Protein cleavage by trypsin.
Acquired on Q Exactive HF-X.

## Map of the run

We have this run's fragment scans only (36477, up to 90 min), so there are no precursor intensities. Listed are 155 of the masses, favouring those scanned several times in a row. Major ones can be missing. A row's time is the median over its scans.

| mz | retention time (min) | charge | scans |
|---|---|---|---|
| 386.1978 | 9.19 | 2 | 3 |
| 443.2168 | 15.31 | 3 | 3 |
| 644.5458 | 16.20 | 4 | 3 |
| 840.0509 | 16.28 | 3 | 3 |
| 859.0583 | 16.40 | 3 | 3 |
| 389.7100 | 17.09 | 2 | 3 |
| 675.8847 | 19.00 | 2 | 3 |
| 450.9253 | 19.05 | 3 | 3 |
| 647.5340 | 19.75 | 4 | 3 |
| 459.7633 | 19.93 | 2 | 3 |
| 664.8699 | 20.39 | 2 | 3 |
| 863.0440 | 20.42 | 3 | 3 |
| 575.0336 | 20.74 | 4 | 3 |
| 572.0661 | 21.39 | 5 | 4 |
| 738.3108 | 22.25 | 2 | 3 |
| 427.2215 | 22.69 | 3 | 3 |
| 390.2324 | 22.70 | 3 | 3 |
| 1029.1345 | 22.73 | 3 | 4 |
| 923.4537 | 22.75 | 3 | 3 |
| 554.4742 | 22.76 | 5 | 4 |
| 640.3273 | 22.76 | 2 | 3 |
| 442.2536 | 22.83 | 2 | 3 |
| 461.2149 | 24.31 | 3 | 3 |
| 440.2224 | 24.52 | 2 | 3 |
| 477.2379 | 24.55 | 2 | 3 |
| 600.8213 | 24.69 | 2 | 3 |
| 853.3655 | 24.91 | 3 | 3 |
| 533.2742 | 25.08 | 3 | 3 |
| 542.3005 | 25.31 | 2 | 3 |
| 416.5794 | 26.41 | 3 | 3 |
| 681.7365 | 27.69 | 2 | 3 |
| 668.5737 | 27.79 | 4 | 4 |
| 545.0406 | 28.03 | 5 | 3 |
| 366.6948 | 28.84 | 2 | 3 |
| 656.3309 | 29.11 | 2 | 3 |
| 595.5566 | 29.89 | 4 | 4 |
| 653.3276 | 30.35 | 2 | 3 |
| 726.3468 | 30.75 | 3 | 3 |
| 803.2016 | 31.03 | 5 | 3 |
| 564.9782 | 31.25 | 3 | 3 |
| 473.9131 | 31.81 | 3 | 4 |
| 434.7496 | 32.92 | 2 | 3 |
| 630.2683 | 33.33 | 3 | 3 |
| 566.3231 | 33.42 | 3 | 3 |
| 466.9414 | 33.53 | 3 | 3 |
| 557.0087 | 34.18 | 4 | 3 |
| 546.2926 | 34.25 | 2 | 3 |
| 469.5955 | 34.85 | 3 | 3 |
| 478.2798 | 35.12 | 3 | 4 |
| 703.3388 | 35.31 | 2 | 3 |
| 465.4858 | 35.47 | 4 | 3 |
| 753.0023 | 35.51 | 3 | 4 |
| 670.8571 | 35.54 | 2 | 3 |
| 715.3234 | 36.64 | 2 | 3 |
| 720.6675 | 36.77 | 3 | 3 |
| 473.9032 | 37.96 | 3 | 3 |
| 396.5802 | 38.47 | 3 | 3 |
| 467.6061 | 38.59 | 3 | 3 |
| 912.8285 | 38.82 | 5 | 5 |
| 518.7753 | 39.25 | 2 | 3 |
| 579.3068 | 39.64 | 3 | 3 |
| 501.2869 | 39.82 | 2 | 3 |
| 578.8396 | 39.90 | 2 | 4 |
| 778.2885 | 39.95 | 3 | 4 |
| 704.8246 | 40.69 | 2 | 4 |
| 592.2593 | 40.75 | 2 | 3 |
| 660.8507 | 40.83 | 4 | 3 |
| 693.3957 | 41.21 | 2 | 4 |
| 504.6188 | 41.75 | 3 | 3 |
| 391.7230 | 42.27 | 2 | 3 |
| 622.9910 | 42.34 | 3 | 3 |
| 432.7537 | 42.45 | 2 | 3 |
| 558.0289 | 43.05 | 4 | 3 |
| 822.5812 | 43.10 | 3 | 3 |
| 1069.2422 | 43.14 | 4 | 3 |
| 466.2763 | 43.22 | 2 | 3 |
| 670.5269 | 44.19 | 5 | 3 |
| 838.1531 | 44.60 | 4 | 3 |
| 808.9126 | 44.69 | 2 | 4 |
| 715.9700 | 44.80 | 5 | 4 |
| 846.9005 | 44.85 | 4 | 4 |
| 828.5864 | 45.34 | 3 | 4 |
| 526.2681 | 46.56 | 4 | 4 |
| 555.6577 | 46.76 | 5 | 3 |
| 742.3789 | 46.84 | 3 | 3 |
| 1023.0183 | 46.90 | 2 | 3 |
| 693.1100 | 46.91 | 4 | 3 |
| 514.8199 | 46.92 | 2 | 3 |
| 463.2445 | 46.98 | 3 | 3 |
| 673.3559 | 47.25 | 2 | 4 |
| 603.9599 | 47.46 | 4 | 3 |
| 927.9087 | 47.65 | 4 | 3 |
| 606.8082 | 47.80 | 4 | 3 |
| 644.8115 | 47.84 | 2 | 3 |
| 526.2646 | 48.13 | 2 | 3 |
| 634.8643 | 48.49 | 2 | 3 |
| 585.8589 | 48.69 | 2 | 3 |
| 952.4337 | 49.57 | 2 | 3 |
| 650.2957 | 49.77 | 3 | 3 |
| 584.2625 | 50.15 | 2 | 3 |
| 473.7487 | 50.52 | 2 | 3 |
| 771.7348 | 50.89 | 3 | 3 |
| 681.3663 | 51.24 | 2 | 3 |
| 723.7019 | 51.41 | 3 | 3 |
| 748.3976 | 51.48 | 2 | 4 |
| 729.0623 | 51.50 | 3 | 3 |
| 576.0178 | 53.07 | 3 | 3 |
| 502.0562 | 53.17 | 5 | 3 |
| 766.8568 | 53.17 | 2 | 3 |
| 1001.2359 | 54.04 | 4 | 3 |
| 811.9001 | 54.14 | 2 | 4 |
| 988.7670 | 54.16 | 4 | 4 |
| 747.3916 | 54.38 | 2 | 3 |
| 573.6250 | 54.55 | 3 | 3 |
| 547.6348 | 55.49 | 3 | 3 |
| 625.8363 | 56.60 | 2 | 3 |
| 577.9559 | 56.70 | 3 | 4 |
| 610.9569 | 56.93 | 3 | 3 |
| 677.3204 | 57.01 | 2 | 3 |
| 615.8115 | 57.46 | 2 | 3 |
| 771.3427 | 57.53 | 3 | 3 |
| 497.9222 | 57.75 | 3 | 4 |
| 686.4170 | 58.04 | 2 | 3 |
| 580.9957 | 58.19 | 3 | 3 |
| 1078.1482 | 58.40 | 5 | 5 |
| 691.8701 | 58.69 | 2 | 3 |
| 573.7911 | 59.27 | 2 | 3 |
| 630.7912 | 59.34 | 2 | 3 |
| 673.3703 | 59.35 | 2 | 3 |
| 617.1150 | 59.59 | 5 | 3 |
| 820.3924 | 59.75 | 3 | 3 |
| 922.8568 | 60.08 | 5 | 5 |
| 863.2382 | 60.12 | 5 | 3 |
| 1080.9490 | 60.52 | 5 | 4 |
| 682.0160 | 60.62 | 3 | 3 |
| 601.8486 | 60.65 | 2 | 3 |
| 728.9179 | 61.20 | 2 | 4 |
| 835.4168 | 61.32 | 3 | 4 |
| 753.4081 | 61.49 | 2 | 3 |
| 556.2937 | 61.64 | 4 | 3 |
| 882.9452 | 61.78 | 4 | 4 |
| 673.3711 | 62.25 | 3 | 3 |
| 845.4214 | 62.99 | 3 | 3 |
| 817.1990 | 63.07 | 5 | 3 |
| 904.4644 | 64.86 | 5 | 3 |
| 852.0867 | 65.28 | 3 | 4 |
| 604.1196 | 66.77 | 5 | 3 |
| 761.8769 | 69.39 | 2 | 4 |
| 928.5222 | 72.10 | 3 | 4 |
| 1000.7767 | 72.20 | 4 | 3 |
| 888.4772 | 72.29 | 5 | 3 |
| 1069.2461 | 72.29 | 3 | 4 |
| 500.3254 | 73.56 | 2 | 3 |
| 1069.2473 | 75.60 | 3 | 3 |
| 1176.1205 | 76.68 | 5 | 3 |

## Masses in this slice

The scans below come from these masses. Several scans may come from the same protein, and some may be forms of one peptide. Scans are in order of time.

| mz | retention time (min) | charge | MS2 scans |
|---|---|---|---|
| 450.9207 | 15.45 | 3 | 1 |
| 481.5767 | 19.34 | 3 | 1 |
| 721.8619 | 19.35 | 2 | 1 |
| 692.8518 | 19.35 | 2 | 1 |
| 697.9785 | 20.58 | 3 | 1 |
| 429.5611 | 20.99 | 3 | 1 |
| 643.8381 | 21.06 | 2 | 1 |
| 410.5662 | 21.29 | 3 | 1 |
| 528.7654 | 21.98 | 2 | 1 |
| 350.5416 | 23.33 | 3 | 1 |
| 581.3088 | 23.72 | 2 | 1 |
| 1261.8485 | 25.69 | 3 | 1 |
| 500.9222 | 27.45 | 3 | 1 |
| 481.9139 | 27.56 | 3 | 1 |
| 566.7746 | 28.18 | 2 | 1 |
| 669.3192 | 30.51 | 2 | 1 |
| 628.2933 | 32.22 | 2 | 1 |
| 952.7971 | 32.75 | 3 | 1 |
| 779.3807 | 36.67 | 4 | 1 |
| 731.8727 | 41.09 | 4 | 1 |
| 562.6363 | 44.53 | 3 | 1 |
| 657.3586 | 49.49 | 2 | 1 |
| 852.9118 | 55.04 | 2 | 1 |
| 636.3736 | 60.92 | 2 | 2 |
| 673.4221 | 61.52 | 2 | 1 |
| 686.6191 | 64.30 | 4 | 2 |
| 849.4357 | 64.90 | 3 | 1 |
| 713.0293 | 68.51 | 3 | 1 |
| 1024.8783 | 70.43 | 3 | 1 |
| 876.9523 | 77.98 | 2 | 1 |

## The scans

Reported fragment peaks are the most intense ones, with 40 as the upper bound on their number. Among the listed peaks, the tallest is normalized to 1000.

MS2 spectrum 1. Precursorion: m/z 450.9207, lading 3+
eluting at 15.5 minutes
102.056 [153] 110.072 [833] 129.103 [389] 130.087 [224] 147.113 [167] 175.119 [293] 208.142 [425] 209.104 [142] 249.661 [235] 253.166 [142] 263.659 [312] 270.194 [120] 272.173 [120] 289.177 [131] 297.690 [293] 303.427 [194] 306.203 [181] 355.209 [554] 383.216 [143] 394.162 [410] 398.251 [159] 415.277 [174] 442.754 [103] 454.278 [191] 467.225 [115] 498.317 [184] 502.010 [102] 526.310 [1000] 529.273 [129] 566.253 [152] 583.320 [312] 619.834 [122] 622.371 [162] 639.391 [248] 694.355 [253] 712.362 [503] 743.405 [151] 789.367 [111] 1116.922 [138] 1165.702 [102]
Labelled peaks: 147.113 [y1] | 355.209 [y3] | 454.278 [y4] | 583.320 [y5] | 712.362 [y6] | 270.194 [b2] | 398.251 [b3] | 526.310 [b4] | 263.659 [b4²⁺] | 639.391 [b5] | 129.103 [y1-H2O] | 130.087 [y1-NH3] | 694.355 [y6-H2O] | 253.166 [b2-NH3] | 622.371 [b5-NH3] | 498.317 [a4] | 209.104 [internal HA] | 102.056 [immonium E] | 110.072 [immonium H]
Top candidate: IRQQLEEVHAK [confident, 99%]

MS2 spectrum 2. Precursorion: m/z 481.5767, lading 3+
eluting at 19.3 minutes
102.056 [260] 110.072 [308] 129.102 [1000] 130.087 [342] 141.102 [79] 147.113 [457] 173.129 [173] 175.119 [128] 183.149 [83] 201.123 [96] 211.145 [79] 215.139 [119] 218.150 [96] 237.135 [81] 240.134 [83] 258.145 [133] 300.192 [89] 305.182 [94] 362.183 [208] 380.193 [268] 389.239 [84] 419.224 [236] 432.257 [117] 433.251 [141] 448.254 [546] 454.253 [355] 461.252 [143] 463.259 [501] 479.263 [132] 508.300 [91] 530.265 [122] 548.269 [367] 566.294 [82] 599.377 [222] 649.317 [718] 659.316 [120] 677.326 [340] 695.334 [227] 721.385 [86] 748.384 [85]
Labelled peaks: 147.113 [y1] | 218.150 [y2] | 305.182 [y3] | 419.224 [y4] | 548.269 [y5] | 649.317 [y6] | 748.384 [y7] | 380.193 [b3] | 479.263 [b4] | 240.134 [b4²⁺] | 566.294 [b5] | 695.334 [b6] | 129.102 [y1-H2O] | 130.087 [y1-NH3] | 201.123 [y2-NH3] | 362.183 [b3-H2O] | 461.252 [b4-H2O] | 677.326 [b6-H2O] | 102.056 [a1] | 215.139 [a2] | 237.135 [internal HV] | 110.072 [immonium H]
Top candidate: EIHVSEVTENSAK [confident, 99%]

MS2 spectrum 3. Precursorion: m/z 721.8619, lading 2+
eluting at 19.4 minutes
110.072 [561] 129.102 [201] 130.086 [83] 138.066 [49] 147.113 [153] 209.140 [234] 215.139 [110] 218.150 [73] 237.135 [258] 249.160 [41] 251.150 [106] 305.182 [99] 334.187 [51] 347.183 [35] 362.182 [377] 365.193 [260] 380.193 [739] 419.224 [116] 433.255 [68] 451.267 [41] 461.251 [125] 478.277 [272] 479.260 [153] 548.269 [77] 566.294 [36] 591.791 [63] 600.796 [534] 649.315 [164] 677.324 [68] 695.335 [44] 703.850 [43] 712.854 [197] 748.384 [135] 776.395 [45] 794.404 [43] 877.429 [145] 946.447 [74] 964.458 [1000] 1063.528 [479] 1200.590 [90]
The same neutral mass as scan 2, in a different charge state and at about the same time. Recurring here: scan 2's b6, y1, y2, y3, y4, y5, y6 and y7.
Labelled peaks: 147.113 [y1] | 218.150 [y2] | 305.182 [y3] | 419.224 [y4] | 548.269 [y5] | 649.315 [y6] | 748.384 [y7] | 877.429 [y8] | 964.458 [y9] | 1063.528 [y10] | 1200.590 [y11] | 600.796 [y11²⁺] | 380.193 [b3] | 479.260 [b4] | 566.294 [b5] | 695.335 [b6] | 794.404 [b7] | 129.102 [y1-H2O] | 130.086 [y1-NH3] | 946.447 [y9-H2O] | 591.791 [y11-H2O²⁺] | 362.182 [b3-H2O] | 461.251 [b4-H2O] | 677.324 [b6-H2O] | 776.395 [b7-H2O] | 215.139 [a2] | 451.267 [a4] | 712.854 [parent-H2O²⁺] | 209.140 [internal HV-CO] | 237.135 [internal HV] | 251.150 [internal IH] | 110.072 [immonium H]
Top candidate: EIHVSEVTENSAK [confident, 99%]

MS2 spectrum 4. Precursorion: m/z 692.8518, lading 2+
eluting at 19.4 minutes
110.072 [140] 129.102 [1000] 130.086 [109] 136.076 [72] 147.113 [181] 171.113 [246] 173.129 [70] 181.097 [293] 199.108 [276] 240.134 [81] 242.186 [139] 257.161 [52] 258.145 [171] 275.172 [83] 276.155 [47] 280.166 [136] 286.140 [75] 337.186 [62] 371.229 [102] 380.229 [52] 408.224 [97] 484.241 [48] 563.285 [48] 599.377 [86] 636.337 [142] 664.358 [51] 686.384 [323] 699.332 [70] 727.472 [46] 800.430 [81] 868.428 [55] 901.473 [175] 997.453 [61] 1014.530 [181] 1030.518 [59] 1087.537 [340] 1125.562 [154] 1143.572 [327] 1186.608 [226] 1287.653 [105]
Labelled peaks: 147.113 [y1] | 275.172 [y2] | 686.384 [y6] | 800.430 [y7] | 901.473 [y8] | 1030.518 [y9] | 1087.537 [y10] | 1186.608 [y11] | 1287.653 [y12] | 199.108 [b2] | 484.241 [b5] | 699.332 [b7] | 997.453 [b10] | 129.102 [y1-H2O] | 130.086 [y1-NH3] | 257.161 [y2-H2O] | 258.145 [y2-NH3] | 371.229 [y3-NH3] | 181.097 [b2-H2O] | 280.166 [b3-H2O] | 337.186 [b4-H2O] | 171.113 [a2] | 286.140 [internal VGE]
Top candidate: PTVGETNPSNIQK [probable, 90%]

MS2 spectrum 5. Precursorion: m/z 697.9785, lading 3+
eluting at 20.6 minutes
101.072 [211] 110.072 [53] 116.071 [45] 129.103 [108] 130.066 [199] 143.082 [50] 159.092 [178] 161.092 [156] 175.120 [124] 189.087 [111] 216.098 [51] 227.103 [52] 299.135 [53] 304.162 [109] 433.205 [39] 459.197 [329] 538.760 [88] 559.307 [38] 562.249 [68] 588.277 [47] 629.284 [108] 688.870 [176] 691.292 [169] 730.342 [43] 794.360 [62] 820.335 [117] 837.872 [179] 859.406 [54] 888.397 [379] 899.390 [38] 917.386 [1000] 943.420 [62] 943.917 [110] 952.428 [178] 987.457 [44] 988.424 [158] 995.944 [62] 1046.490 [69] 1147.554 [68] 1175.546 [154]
Labelled peaks: 175.120 [y1] | 304.162 [y2] | 433.205 [y3] | 562.249 [y4] | 691.292 [y5] | 820.335 [y6] | 917.386 [y7] | 459.197 [y7²⁺] | 988.424 [y8] | 794.360 [y12²⁺] | 837.872 [y13²⁺] | 888.397 [y14²⁺] | 952.428 [y15²⁺] | 995.944 [y16²⁺] | 189.087 [b2] | 1175.546 [b10] | 588.277 [b10²⁺] | 943.420 [y15-H2O²⁺] | 943.917 [y15-NH3²⁺] | 299.135 [b3-H2O] | 161.092 [a2] | 1147.554 [a10] | 216.098 [internal SQ] | 227.103 [internal PE] | 101.072 [immonium Q] | 159.092 [immonium W]
Top candidate: TSQTSERQWAPEEEEER [confident, 99%]

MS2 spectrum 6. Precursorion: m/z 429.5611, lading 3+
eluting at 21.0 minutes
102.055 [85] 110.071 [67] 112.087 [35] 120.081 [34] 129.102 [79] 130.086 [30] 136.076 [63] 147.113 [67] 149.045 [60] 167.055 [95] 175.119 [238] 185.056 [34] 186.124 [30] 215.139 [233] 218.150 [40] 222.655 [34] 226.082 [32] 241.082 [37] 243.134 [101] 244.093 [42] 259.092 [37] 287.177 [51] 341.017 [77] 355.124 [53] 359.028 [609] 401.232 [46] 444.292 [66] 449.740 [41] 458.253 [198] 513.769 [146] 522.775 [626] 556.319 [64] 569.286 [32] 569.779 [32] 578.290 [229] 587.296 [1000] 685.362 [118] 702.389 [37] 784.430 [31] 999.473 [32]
Labelled peaks: 175.119 [y1] | 222.655 [y3²⁺] | 287.177 [y4²⁺] | 702.389 [y5] | 401.232 [y6²⁺] | 458.253 [y7²⁺] | 522.775 [y8²⁺] | 587.296 [y9²⁺] | 243.134 [b2] | 556.319 [y4-NH3] | 685.362 [y5-NH3] | 784.430 [y6-NH3] | 449.740 [y7-NH3²⁺] | 513.769 [y8-H2O²⁺] | 578.290 [y9-H2O²⁺] | 215.139 [a2] | 226.082 [internal EN-H2O] | 241.082 [internal EE-H2O] | 244.093 [internal EN] | 259.092 [internal EE] | 102.055 [immonium E] | 112.087 [immonium R-NH3]
Top candidate: IEENVEELRR [confident, 99%]

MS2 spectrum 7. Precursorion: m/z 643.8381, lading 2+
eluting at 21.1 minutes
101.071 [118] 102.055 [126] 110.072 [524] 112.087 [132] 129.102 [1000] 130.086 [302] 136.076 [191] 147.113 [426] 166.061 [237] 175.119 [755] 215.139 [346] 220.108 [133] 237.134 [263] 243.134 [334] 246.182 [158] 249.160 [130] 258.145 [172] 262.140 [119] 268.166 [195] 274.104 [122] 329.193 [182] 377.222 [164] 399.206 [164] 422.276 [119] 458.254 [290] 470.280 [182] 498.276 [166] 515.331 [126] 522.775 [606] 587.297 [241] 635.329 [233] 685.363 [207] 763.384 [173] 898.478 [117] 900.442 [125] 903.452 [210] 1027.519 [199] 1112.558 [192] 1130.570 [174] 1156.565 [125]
Same neutral mass as scan 6, at another charge and at about the same time. The peaks in common include scan 6's b2, y1, y7²⁺, y8²⁺ and y9²⁺.
Labelled peaks: 175.119 [y1] | 458.254 [y7²⁺] | 522.775 [y8²⁺] | 587.297 [y9²⁺] | 243.134 [b2] | 1112.558 [b9] | 685.363 [y5-NH3] | 898.478 [y7-NH3] | 1027.519 [y8-NH3] | 1156.565 [y9-NH3] | 215.139 [a2] | 635.329 [parent-NH3²⁺] | 102.055 [immonium E] | 112.087 [immonium R-NH3]
Top candidate: IEENVEELRR [probable, 90%]

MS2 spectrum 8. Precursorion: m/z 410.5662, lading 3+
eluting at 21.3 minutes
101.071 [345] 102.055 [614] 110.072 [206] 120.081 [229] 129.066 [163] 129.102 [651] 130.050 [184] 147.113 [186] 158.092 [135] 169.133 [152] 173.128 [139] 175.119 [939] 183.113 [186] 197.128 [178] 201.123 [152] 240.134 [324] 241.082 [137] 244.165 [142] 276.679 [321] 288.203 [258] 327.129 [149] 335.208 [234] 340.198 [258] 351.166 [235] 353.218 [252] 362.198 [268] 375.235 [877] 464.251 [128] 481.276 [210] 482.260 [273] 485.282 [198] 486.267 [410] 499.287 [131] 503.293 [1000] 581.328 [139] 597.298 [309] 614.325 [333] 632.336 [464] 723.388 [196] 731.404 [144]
Labelled peaks: 175.119 [y1] | 288.203 [y2] | 375.235 [y3] | 503.293 [y4] | 632.336 [y5] | 731.404 [y6] | 499.287 [b4] | 158.092 [y1-NH3] | 485.282 [y4-H2O] | 486.267 [y4-NH3] | 614.325 [y5-H2O] | 240.134 [b2-NH3] | 120.081 [b2-H2O²⁺] | 353.218 [b3-NH3] | 481.276 [b4-H2O] | 482.260 [b4-NH3] | 581.328 [b5-NH3] | 101.071 [a1] | 173.128 [internal SL-CO] | 183.113 [internal SL-H2O] | 201.123 [internal SL] | 102.055 [immonium E]
Top candidate: QKLEVEQSLR [confident, 99%]

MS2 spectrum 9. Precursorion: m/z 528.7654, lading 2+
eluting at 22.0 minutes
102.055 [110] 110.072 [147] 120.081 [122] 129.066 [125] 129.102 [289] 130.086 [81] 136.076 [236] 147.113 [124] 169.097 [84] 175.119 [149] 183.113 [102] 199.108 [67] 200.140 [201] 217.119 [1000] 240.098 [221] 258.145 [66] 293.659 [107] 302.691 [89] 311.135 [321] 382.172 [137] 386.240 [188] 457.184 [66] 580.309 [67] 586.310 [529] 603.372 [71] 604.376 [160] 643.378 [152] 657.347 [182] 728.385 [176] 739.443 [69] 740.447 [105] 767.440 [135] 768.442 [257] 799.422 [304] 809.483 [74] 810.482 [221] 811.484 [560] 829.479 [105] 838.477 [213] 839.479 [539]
Labelled peaks: 175.119 [y1] | 586.310 [y5] | 293.659 [y5²⁺] | 657.347 [y6] | 728.385 [y7] | 799.422 [y8] | 240.098 [b2-H2O] | 311.135 [b3-H2O] | 382.172 [b4-H2O] | 102.055 [a1]
Top candidate: EQAAAPGAWR [confident, 99%]

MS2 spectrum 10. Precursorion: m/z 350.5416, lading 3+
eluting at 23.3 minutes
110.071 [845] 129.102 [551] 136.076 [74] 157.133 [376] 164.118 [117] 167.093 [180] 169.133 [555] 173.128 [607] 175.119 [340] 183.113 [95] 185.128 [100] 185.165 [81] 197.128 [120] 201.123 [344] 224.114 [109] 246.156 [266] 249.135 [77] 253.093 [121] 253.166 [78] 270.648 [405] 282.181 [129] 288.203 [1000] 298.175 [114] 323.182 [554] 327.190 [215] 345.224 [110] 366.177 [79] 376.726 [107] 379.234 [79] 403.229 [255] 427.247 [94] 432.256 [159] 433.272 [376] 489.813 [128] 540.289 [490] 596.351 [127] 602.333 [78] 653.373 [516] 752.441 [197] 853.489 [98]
Labelled peaks: 175.119 [y1] | 288.203 [y2] | 403.229 [y3] | 540.289 [y4] | 270.648 [y4²⁺] | 653.373 [y5] | 327.190 [y5²⁺] | 752.441 [y6] | 376.726 [y6²⁺] | 853.489 [y7] | 427.247 [y7²⁺] | 197.128 [b2] | 298.175 [b3] | 379.234 [b4-H2O] | 169.133 [a2] | 173.128 [internal VT-CO] | 183.113 [internal VT-H2O] | 201.123 [internal VT] | 253.093 [internal HD] | 366.177 [internal IHD] | 110.071 [immonium H]
Top candidate: PVTVIHDIR [confident, 99%]

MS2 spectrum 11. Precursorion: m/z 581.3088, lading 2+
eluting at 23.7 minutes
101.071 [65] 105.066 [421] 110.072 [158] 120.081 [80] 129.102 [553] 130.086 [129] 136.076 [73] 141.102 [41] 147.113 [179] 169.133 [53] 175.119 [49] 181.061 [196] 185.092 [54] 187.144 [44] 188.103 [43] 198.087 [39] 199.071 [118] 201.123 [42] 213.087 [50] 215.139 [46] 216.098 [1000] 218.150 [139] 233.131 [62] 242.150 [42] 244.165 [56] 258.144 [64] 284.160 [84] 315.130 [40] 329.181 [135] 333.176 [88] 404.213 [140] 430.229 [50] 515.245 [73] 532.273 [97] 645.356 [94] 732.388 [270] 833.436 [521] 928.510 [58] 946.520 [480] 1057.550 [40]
Labelled peaks: 147.113 [y1] | 218.150 [y2] | 333.176 [y3] | 404.213 [y4] | 532.273 [y5] | 645.356 [y6] | 732.388 [y7] | 833.436 [y8] | 946.520 [y9] | 216.098 [b2] | 329.181 [b3] | 430.229 [b4] | 129.102 [y1-H2O] | 130.086 [y1-NH3] | 201.123 [y2-NH3] | 515.245 [y5-NH3] | 928.510 [y9-H2O] | 1057.550 [y10-NH3] | 198.087 [b2-H2O] | 199.071 [b2-NH3] | 188.103 [a2] | 187.144 [internal LT-CO] | 215.139 [internal LT] | 242.150 [internal QL] | 315.130 [internal QAD] | 101.071 [immonium Q]
Top candidate: SQLTSLQADAK [confident, 99%]

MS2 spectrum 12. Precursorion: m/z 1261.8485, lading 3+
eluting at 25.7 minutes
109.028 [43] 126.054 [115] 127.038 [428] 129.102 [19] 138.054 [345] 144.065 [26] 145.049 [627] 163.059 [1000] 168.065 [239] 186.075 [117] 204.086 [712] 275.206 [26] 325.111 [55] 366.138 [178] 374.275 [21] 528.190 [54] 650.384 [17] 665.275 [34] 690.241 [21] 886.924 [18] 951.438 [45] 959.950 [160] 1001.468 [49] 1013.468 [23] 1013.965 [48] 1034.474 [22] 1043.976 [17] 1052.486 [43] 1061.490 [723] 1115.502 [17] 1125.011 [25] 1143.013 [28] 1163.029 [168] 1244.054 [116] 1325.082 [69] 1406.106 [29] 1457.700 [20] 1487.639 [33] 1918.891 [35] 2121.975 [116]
Labelled peaks: 275.206 [y2] | 374.275 [y3] | 650.384 [y5] | 665.275 [b6] | 129.102 [y1-H2O] | 138.054 [HexNAc fragment] | 144.065 [HexNAc fragment] | 168.065 [HexNAc-2H2O] | 186.075 [HexNAc-H2O] | 204.086 [HexNAc] | 366.138 [HexHexNAc] | 528.190 [Hex2HexNAc] | 959.950 [Y0²⁺] | 1061.490 [Y1²⁺] | 1163.029 [Y2²⁺] | 1244.054 [Y3²⁺] | 1325.082 [Y4²⁺] | 1406.106 [Y5²⁺] | 1918.891 [Y0] | 2121.975 [Y1]
Top candidate: FSDSLDSN[Glycan:HexNAc2Hex9]SSTQFEVKK [probable, 90%]

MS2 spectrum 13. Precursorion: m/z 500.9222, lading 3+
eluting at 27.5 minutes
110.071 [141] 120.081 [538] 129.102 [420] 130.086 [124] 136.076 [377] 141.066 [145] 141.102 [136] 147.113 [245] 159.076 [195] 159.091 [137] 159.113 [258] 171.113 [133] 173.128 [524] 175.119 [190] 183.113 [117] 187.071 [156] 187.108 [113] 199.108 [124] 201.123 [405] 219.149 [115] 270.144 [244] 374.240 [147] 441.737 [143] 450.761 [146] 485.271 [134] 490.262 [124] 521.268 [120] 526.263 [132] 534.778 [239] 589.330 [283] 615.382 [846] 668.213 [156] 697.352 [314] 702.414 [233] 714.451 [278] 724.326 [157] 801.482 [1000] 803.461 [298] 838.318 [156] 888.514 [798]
Labelled peaks: 175.119 [y1] | 697.352 [y6] | 441.737 [y7²⁺] | 534.778 [y8²⁺] | 187.071 [b2] | 526.263 [b9-H2O²⁺] | 159.076 [a2] | 110.071 [immonium H] | 120.081 [immonium F] | 159.091 [immonium W]
Top candidate: GEFVWK[Carbamidomethyl]GHAWAR [unlikely, 30%]; GEFVWKGH[Carbamidomethyl]AWAR [unlikely, 5%]; anything else [likely, 65%]
The doubt is over which residue is modified.

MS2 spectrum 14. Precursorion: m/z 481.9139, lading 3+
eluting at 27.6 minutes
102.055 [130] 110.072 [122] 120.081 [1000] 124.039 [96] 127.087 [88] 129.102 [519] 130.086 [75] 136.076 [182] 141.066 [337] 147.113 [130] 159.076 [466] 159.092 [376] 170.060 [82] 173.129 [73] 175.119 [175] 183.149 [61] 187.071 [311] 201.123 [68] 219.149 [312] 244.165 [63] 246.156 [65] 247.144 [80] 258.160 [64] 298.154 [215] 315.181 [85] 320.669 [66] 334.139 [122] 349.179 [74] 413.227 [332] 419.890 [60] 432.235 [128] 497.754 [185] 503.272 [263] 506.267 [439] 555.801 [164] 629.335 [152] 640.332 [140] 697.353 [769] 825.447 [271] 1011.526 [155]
Labelled peaks: 175.119 [y1] | 246.156 [y2] | 432.235 [y3] | 503.272 [y4] | 640.332 [y5] | 320.669 [y5²⁺] | 697.353 [y6] | 349.179 [y6²⁺] | 825.447 [y7] | 413.227 [y7²⁺] | 1011.526 [y8] | 506.267 [y8²⁺] | 555.801 [y9²⁺] | 629.335 [y10²⁺] | 419.890 [y10³⁺] | 187.071 [b2] | 334.139 [b3] | 159.076 [a2] | 219.149 [internal FV-CO] | 247.144 [internal FV] | 315.181 [internal WK] | 102.055 [immonium E] | 110.072 [immonium H] | 120.081 [immonium F] | 159.092 [immonium W]
Top candidate: GEFVWKGHAWAR [confident, 99%]

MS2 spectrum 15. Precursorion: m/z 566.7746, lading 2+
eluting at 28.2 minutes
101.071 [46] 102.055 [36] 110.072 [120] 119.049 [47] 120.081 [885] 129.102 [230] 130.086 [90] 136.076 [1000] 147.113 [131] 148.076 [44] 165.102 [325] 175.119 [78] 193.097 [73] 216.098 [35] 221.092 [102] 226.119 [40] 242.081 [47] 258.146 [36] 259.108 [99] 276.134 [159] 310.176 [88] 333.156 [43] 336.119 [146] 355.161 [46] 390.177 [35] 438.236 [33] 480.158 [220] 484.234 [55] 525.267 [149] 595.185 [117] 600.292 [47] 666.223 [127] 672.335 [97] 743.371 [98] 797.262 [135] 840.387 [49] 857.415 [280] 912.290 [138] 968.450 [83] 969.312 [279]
Labelled peaks: 147.113 [y1] | 310.176 [y2] | 438.236 [y3] | 525.267 [y4] | 672.335 [y5] | 743.371 [y6] | 857.415 [y7] | 276.134 [b2] | 390.177 [b3] | 129.102 [y1-H2O] | 130.086 [y1-NH3] | 840.387 [y7-NH3] | 968.450 [y8-NH3] | 484.234 [y8-H2O²⁺] | 259.108 [b2-NH3] | 216.098 [internal SQ] | 333.156 [internal NAF] | 101.071 [immonium Q] | 120.081 [immonium F] | 136.076 [immonium Y]
Top candidate: FQNAFSQYK [confident, 99%]

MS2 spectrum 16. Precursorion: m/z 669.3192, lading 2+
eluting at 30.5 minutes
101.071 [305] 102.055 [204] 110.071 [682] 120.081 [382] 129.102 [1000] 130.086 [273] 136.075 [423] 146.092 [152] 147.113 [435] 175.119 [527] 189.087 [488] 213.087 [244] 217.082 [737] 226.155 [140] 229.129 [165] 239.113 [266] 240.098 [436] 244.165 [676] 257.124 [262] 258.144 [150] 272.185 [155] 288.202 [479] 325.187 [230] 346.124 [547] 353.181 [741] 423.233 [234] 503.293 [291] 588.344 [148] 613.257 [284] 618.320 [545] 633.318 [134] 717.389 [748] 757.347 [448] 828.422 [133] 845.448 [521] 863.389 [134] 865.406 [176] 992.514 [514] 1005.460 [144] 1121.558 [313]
Labelled peaks: 175.119 [y1] | 503.293 [y4] | 618.320 [y5] | 717.389 [y6] | 845.448 [y7] | 992.514 [y8] | 1121.558 [y9] | 217.082 [b2] | 346.124 [b3] | 828.422 [y7-NH3] | 189.087 [a2] | 101.071 [immonium Q] | 102.055 [immonium E] | 120.081 [immonium F]
Top candidate: SEEFQVDEAKR [confident, 99%]

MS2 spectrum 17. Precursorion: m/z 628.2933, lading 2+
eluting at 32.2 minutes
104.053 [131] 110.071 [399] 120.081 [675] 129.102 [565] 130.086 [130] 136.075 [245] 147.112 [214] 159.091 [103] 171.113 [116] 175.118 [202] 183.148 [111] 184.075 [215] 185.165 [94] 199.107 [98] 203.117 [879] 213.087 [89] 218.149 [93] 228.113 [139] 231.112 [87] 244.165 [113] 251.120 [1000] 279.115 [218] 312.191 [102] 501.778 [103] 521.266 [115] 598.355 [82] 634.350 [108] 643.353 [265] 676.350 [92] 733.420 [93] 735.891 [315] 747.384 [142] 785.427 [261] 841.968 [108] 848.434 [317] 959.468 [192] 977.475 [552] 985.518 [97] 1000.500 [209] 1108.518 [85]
Labelled peaks: 147.112 [y1] | 218.149 [y2] | 676.350 [y6] | 747.384 [y7] | 848.434 [y8] | 977.475 [y9] | 1108.518 [y10] | 279.115 [b2] | 129.102 [y1-H2O] | 130.086 [y1-NH3] | 959.468 [y9-H2O] | 251.120 [a2] | 104.053 [immonium M] | 120.081 [immonium F]
Top candidate: FMETATES[Formyl]LAK [likely, 70%]; FMETAT[Formyl]ESLAK [unlikely, 15%]; anything else [unlikely, 15%]
The doubt is over which residue is modified.

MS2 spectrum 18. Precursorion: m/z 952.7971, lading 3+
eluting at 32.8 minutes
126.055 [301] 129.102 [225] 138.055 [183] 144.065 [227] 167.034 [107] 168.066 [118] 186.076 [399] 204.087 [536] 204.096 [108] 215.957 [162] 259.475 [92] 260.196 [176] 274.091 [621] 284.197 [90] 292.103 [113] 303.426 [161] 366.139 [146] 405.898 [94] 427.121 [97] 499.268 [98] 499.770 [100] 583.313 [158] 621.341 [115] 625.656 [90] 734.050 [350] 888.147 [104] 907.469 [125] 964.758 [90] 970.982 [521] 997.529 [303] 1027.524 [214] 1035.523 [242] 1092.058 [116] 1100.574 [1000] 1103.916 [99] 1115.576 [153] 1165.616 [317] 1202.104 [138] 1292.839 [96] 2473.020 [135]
Labelled peaks: no ion series assigned
Top candidate: no peptide assigned

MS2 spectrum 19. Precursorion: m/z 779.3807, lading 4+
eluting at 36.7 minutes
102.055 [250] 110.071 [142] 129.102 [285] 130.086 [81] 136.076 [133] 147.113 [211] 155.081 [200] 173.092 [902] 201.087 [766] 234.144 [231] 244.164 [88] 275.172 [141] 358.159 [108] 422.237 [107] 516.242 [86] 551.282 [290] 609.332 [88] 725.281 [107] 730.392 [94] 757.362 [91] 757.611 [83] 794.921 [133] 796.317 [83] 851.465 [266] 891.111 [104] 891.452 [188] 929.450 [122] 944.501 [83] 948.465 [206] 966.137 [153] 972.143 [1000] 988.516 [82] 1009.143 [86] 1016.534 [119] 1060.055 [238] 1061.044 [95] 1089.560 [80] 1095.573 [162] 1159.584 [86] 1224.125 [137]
Labelled peaks: 147.113 [y1] | 234.144 [y2] | 1089.560 [y9] | 609.332 [y10²⁺] | 730.392 [y12²⁺] | 794.921 [y13²⁺] | 851.465 [y14²⁺] | 944.501 [y16²⁺] | 1016.534 [y18²⁺] | 1060.055 [y19²⁺] | 1095.573 [y20²⁺] | 1159.584 [y21²⁺] | 1224.125 [y22²⁺] | 891.111 [y24³⁺] | 929.450 [y25³⁺] | 948.465 [y26³⁺] | 972.143 [y27³⁺] | 201.087 [b2] | 129.102 [y1-H2O] | 130.086 [y1-NH3] | 173.092 [a2] | 516.242 [internal WLES] | 102.055 [immonium E] | 110.071 [immonium H] | 891.452 [y24³⁺ isotope]
Top candidate: AEAGDSHEQASGSSVLELEKGDRVWLESK [confident, 99%]

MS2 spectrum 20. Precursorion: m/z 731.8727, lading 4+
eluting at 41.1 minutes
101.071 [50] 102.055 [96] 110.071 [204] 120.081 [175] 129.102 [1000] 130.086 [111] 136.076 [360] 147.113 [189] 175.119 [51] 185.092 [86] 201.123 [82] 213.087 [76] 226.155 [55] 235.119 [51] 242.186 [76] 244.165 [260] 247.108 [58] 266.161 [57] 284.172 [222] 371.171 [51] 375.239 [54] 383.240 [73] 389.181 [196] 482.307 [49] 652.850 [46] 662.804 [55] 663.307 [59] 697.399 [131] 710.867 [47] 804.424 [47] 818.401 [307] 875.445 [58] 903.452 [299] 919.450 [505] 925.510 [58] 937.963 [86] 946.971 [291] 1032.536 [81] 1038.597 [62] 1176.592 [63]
Labelled peaks: 147.113 [y1] | 284.172 [y2] | 383.240 [y3] | 482.307 [y4] | 697.399 [y6] | 266.161 [y7³⁺] | 925.510 [y8] | 1038.597 [y9] | 652.850 [y11²⁺] | 818.401 [y14²⁺] | 903.452 [y16²⁺] | 946.971 [y17²⁺] | 375.239 [b3] | 804.424 [b7] | 919.450 [b8] | 1032.536 [b9] | 1176.592 [b11] | 129.102 [y1-H2O] | 130.086 [y1-NH3] | 937.963 [y17-H2O²⁺] | 201.123 [internal LS] | 101.071 [immonium Q] | 102.055 [immonium E] | 110.071 [immonium H] | 120.081 [immonium F]
Top candidate: KVFTQEADLSGITDDHELEVSQVVHK [confident, 99%]

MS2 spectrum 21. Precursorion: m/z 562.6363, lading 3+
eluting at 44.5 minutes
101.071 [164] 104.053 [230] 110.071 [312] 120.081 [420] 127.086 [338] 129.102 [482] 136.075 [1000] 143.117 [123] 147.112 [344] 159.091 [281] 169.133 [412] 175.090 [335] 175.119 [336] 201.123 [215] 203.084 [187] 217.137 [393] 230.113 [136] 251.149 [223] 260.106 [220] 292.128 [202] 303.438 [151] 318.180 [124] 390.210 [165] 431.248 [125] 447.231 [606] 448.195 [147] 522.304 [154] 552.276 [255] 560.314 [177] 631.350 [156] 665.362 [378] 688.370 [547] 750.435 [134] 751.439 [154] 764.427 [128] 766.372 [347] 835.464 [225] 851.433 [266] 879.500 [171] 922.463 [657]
Labelled peaks: 175.119 [y1] | 390.210 [y3] | 447.231 [y4] | 560.314 [y5] | 631.350 [y6] | 688.370 [y7] | 851.433 [y8] | 922.463 [y9] | 552.276 [b5] | 665.362 [b6] | 764.427 [b7] | 835.464 [b8] | 292.128 [internal AYG] | 101.071 [immonium Q] | 110.071 [immonium H] | 136.075 [immonium Y]
Top candidate: SHDIVLVAYGALGSQR [confident, 99%]

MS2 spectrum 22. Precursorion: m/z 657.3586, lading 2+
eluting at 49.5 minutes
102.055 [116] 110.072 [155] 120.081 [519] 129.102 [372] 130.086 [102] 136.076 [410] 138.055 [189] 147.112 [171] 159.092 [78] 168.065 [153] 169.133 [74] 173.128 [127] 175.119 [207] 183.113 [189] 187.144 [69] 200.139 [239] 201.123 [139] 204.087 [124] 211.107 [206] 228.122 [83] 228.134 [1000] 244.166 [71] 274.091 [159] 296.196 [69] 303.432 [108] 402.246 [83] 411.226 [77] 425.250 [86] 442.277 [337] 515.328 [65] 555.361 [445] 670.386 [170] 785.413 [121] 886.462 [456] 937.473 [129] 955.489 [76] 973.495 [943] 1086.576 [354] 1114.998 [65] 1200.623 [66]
Labelled peaks: 175.119 [y1] | 442.277 [y4] | 555.361 [y5] | 670.386 [y6] | 785.413 [y7] | 886.462 [y8] | 973.495 [y9] | 1086.576 [y10] | 1200.623 [y11] | 228.134 [b2] | 425.250 [y4-NH3] | 955.489 [y9-H2O] | 211.107 [b2-NH3] | 411.226 [b4-NH3] | 200.139 [a2] | 173.128 [internal IS-CO] | 183.113 [internal IS-H2O] | 201.123 [internal IS]
Top candidate: LNISTDDLPGLR [confident, 99%]

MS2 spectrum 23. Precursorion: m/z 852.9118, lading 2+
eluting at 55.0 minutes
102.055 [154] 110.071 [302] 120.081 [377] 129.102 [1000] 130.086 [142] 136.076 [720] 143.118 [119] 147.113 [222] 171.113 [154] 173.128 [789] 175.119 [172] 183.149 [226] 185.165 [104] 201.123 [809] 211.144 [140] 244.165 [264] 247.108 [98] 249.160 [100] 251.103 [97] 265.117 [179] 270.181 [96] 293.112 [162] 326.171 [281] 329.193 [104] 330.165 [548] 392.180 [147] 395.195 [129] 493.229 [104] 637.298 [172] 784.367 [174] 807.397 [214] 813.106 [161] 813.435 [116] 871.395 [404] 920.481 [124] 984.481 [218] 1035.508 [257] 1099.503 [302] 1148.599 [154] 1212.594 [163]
Labelled peaks: 147.113 [y1] | 395.195 [y3] | 637.298 [y5] | 784.367 [y6] | 871.395 [y7] | 984.481 [y8] | 1099.503 [y9] | 1212.594 [y10] | 201.123 [b2] | 330.165 [b3] | 493.229 [b4] | 129.102 [y1-H2O] | 130.086 [y1-NH3] | 807.397 [y7-CH4SO] | 920.481 [y8-CH4SO] | 1035.508 [y9-CH4SO] | 1148.599 [y10-CH4SO] | 173.128 [a2] | 265.117 [internal EY-CO] | 293.112 [internal EY] | 392.180 [internal YLD] | 102.055 [immonium E] | 120.081 [immonium F] | 136.076 [immonium Y]
Top candidate: SLEYLDLSFNQM[Oxidation]TK [confident, 99%]

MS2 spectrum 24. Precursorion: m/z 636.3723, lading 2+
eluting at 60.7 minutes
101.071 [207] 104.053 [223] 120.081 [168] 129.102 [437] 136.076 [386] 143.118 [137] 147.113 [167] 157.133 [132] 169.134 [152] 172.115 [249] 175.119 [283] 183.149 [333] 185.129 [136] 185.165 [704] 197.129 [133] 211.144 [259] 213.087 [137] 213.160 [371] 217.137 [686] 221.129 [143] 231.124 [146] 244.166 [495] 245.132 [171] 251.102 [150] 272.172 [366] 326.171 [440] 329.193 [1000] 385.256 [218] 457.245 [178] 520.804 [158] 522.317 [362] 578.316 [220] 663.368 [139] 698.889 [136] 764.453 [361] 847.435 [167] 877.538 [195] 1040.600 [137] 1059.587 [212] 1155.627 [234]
Labelled peaks: 147.113 [y1] | 457.245 [y3] | 847.435 [y6] | 1059.587 [y8] | 213.160 [b2] | 129.102 [y1-H2O] | 185.165 [a2] | 120.081 [immonium F] | 136.076 [immonium Y]
Top candidate: VILVNYIYFK [probable, 90%]

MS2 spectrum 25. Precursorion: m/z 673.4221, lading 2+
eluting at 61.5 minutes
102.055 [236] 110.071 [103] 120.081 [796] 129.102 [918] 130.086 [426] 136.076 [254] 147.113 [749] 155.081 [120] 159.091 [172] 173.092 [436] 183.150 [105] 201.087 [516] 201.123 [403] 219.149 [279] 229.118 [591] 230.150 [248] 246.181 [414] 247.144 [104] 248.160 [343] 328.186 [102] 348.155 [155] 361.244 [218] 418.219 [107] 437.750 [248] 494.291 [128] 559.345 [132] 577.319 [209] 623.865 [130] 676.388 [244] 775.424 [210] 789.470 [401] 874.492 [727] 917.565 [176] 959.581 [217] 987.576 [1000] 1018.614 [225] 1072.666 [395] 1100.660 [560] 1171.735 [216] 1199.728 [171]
Labelled peaks: 147.113 [y1] | 246.181 [y2] | 418.219 [b3] | 775.424 [b6] | 874.492 [b7] | 437.750 [b7²⁺] | 987.576 [b8] | 494.291 [b8²⁺] | 1100.660 [b9] | 1199.728 [b10] | 129.102 [y1-H2O] | 130.086 [y1-NH3] | 959.581 [a8] | 1072.666 [a9] | 1171.735 [a10] | 120.081 [immonium F]
Top candidate: FNRPFLVLIVK [confident, 99%]

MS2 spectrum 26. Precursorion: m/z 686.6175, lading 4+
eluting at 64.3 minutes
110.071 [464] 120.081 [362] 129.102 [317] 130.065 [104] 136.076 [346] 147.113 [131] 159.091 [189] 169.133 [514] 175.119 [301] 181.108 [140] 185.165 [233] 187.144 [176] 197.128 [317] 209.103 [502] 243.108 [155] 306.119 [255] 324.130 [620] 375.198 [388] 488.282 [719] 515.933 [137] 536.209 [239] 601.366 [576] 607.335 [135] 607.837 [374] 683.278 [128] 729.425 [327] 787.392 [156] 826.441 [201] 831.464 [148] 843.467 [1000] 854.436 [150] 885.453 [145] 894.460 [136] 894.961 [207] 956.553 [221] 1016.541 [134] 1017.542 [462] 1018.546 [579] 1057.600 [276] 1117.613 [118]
Labelled peaks: 175.119 [y1] | 375.198 [y3] | 488.282 [y4] | 601.366 [y5] | 729.425 [y6] | 843.467 [y7] | 956.553 [y8] | 1057.600 [y9] | 209.103 [b2] | 324.130 [b3] | 536.209 [b5] | 683.278 [b6] | 787.392 [b13²⁺] | 894.460 [b15²⁺] | 826.441 [y7-NH3] | 306.119 [b3-H2O] | 885.453 [b15-H2O²⁺] | 181.108 [a2] | 243.108 [internal NQ] | 110.071 [immonium H] | 120.081 [immonium F] | 136.076 [immonium Y] | 159.091 [immonium W] | 894.961 [b15²⁺ isotope]
Top candidate: HADPDFTKKLWAYLTINQLLAER [confident, 99%]

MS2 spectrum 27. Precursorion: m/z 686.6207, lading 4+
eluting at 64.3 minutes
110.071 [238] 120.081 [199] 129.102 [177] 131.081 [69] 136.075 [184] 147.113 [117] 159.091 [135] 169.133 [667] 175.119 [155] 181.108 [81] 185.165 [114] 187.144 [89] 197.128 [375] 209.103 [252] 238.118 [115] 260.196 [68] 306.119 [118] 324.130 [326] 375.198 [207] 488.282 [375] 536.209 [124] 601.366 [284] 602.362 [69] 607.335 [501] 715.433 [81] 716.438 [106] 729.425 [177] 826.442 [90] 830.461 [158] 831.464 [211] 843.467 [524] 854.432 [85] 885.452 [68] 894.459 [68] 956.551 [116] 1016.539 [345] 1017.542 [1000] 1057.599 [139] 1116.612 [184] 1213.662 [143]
Same precursor as scan 26 and at about the same time. Shared peaks include that scan's y1, y3, y4, y5, y6, y7, y8 and y9.
Labelled peaks: 175.119 [y1] | 375.198 [y3] | 488.282 [y4] | 601.366 [y5] | 729.425 [y6] | 843.467 [y7] | 956.551 [y8] | 1057.599 [y9] | 209.103 [b2] | 324.130 [b3] | 536.209 [b5] | 894.459 [b15²⁺] | 826.442 [y7-NH3] | 306.119 [b3-H2O] | 885.452 [b15-H2O²⁺] | 181.108 [a2] | 110.071 [immonium H] | 120.081 [immonium F] | 136.075 [immonium Y] | 159.091 [immonium W]
Top candidate: HADPDFTKKLWAYLTINQLLAER [confident, 99%]

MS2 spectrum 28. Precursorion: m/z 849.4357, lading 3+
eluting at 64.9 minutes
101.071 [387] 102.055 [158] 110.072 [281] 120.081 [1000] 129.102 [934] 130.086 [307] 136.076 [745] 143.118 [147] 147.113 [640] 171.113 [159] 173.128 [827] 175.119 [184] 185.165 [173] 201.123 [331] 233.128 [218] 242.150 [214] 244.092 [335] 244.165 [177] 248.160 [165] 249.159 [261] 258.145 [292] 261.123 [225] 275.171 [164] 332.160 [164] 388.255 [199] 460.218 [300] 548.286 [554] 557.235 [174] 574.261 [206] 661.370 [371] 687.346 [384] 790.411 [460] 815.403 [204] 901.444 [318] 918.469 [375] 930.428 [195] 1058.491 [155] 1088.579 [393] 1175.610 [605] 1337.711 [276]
Labelled peaks: 147.113 [y1] | 275.171 [y2] | 388.255 [y3] | 548.286 [y4] | 661.370 [y5] | 790.411 [y6] | 918.469 [y7] | 1088.579 [y9] | 1175.610 [y10] | 201.123 [b2] | 129.102 [y1-H2O] | 130.086 [y1-NH3] | 258.145 [y2-NH3] | 901.444 [y7-NH3] | 173.128 [a2] | 143.118 [internal GL-CO] | 171.113 [internal GL] | 233.128 [internal PY-CO] | 242.150 [internal IQ] | 244.092 [internal QD] | 261.123 [internal PY] | 332.160 [internal PYA] | 460.218 [internal PYAQ] | 574.261 [internal PYAQN] | 687.346 [internal PYAQNI] | 101.071 [immonium Q] | 102.055 [immonium E] | 136.076 [immonium Y]
Top candidate: SLPYAQNIQDQLSGLQELC[Carbamidomethyl]LQK [probable, 90%]

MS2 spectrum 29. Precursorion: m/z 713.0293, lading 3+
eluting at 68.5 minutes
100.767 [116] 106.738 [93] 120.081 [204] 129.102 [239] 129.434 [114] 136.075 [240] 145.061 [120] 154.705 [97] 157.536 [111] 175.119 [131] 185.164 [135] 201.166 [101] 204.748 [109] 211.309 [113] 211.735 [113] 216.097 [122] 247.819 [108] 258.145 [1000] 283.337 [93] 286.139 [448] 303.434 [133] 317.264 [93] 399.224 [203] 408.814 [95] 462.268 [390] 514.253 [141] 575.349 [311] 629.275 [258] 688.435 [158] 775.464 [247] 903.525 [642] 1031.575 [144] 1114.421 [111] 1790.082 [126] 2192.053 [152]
Labelled peaks: 175.119 [y1] | 462.268 [y4] | 575.349 [y5] | 688.435 [y6] | 775.464 [y7] | 903.525 [y9] | 1031.575 [y10] | 286.139 [b3] | 399.224 [b4] | 514.253 [b5] | 629.275 [b6] | 145.061 [a2] | 258.145 [a3] | 216.097 [internal NT] | 136.075 [immonium Y]
Top candidate: GDLLDDYVNTQGASLLSLSR [confident, 99%]

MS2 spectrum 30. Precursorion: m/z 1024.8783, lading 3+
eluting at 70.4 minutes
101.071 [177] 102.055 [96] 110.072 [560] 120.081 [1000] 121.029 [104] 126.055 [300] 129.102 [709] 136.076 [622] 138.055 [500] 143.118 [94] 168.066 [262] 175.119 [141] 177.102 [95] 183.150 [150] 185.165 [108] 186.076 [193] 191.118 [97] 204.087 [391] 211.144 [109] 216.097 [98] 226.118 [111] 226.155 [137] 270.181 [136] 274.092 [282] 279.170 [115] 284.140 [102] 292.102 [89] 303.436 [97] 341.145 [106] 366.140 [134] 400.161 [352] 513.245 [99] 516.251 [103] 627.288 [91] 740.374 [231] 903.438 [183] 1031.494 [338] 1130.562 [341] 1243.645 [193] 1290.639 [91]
Labelled peaks: 279.170 [y2] | 400.161 [b3] | 513.245 [b4] | 627.288 [b5] | 740.374 [b6] | 903.438 [b7] | 1031.494 [b8] | 516.251 [b8²⁺] | 1130.562 [b9] | 1243.645 [b10] | 183.150 [internal LP-CO] | 211.144 [internal LP] | 284.140 [internal PW] | 101.071 [immonium Q] | 102.055 [immonium E] | 110.072 [immonium H] | 120.081 [immonium F] | 136.076 [immonium Y]
Top candidate: DFHINLYQVLPWLKEKLQNEDLGFL [probable, 90%]

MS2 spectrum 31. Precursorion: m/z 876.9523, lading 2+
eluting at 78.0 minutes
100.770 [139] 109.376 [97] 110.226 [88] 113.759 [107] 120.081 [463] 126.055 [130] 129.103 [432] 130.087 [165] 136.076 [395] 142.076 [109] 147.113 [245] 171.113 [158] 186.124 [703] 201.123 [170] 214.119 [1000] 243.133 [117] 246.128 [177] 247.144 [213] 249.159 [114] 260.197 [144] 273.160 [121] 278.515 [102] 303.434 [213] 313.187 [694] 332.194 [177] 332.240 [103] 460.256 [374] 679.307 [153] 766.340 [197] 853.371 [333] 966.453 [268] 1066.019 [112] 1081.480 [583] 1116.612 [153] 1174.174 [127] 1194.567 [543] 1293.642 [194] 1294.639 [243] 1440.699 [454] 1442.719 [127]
Labelled peaks: 147.113 [y1] | 332.194 [y3] | 679.307 [y6] | 766.340 [y7] | 853.371 [y8] | 966.453 [y9] | 1081.480 [y10] | 1194.567 [y11] | 1293.642 [y12] | 1440.699 [y13] | 214.119 [b2] | 313.187 [b3] | 460.256 [b4] | 129.103 [y1-H2O] | 130.087 [y1-NH3] | 186.124 [a2] | 201.123 [internal IS] | 247.144 [internal VF] | 120.081 [immonium F] | 1294.639 [y12 isotope]
Top candidate: NVVFVIDISSSMEGQK [probable, 90%]

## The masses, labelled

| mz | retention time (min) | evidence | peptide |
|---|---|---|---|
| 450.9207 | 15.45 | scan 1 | IRQQLEEVHAK |
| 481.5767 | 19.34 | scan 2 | EIHVSEVTENSAK |
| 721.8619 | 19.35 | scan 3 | EIHVSEVTENSAK |
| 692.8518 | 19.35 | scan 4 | PTVGETNPSNIQK |
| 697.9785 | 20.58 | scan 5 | TSQTSERQWAPEEEEER |
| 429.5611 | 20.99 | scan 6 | IEENVEELRR |
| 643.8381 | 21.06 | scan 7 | IEENVEELRR |
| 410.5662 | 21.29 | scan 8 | QKLEVEQSLR |
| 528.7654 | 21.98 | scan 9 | EQAAAPGAWR |
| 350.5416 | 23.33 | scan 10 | PVTVIHDIR |
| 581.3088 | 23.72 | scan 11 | SQLTSLQADAK |
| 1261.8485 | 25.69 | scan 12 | FSDSLDSN[Glycan:HexNAc2Hex9]SSTQFEVKK |
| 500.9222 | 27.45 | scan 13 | GEFVWK[Carbamidomethyl]GHAWAR (only a guess) |
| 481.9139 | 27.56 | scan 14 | GEFVWKGHAWAR |
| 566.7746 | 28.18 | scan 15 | FQNAFSQYK |
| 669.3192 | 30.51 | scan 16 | SEEFQVDEAKR |
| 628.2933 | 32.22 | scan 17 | FMETATES[Formyl]LAK (site uncertain) |
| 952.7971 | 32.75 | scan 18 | unlabelled |
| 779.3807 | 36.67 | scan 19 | AEAGDSHEQASGSSVLELEKGDRVWLESK |
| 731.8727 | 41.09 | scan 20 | KVFTQEADLSGITDDHELEVSQVVHK |
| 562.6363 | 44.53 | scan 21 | SHDIVLVAYGALGSQR |
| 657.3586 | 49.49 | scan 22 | LNISTDDLPGLR |
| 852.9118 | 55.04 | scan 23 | SLEYLDLSFNQM[Oxidation]TK |
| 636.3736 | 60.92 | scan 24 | VILVNYIYFK |
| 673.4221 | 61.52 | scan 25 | FNRPFLVLIVK |
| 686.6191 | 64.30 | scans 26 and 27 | HADPDFTKKLWAYLTINQLLAER |
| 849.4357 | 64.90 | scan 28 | SLPYAQNIQDQLSGLQELC[Carbamidomethyl]LQK |
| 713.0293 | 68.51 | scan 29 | GDLLDDYVNTQGASLLSLSR |
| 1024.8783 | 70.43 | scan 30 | DFHINLYQVLPWLKEKLQNEDLGFL |
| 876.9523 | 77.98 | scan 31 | NVVFVIDISSSMEGQK |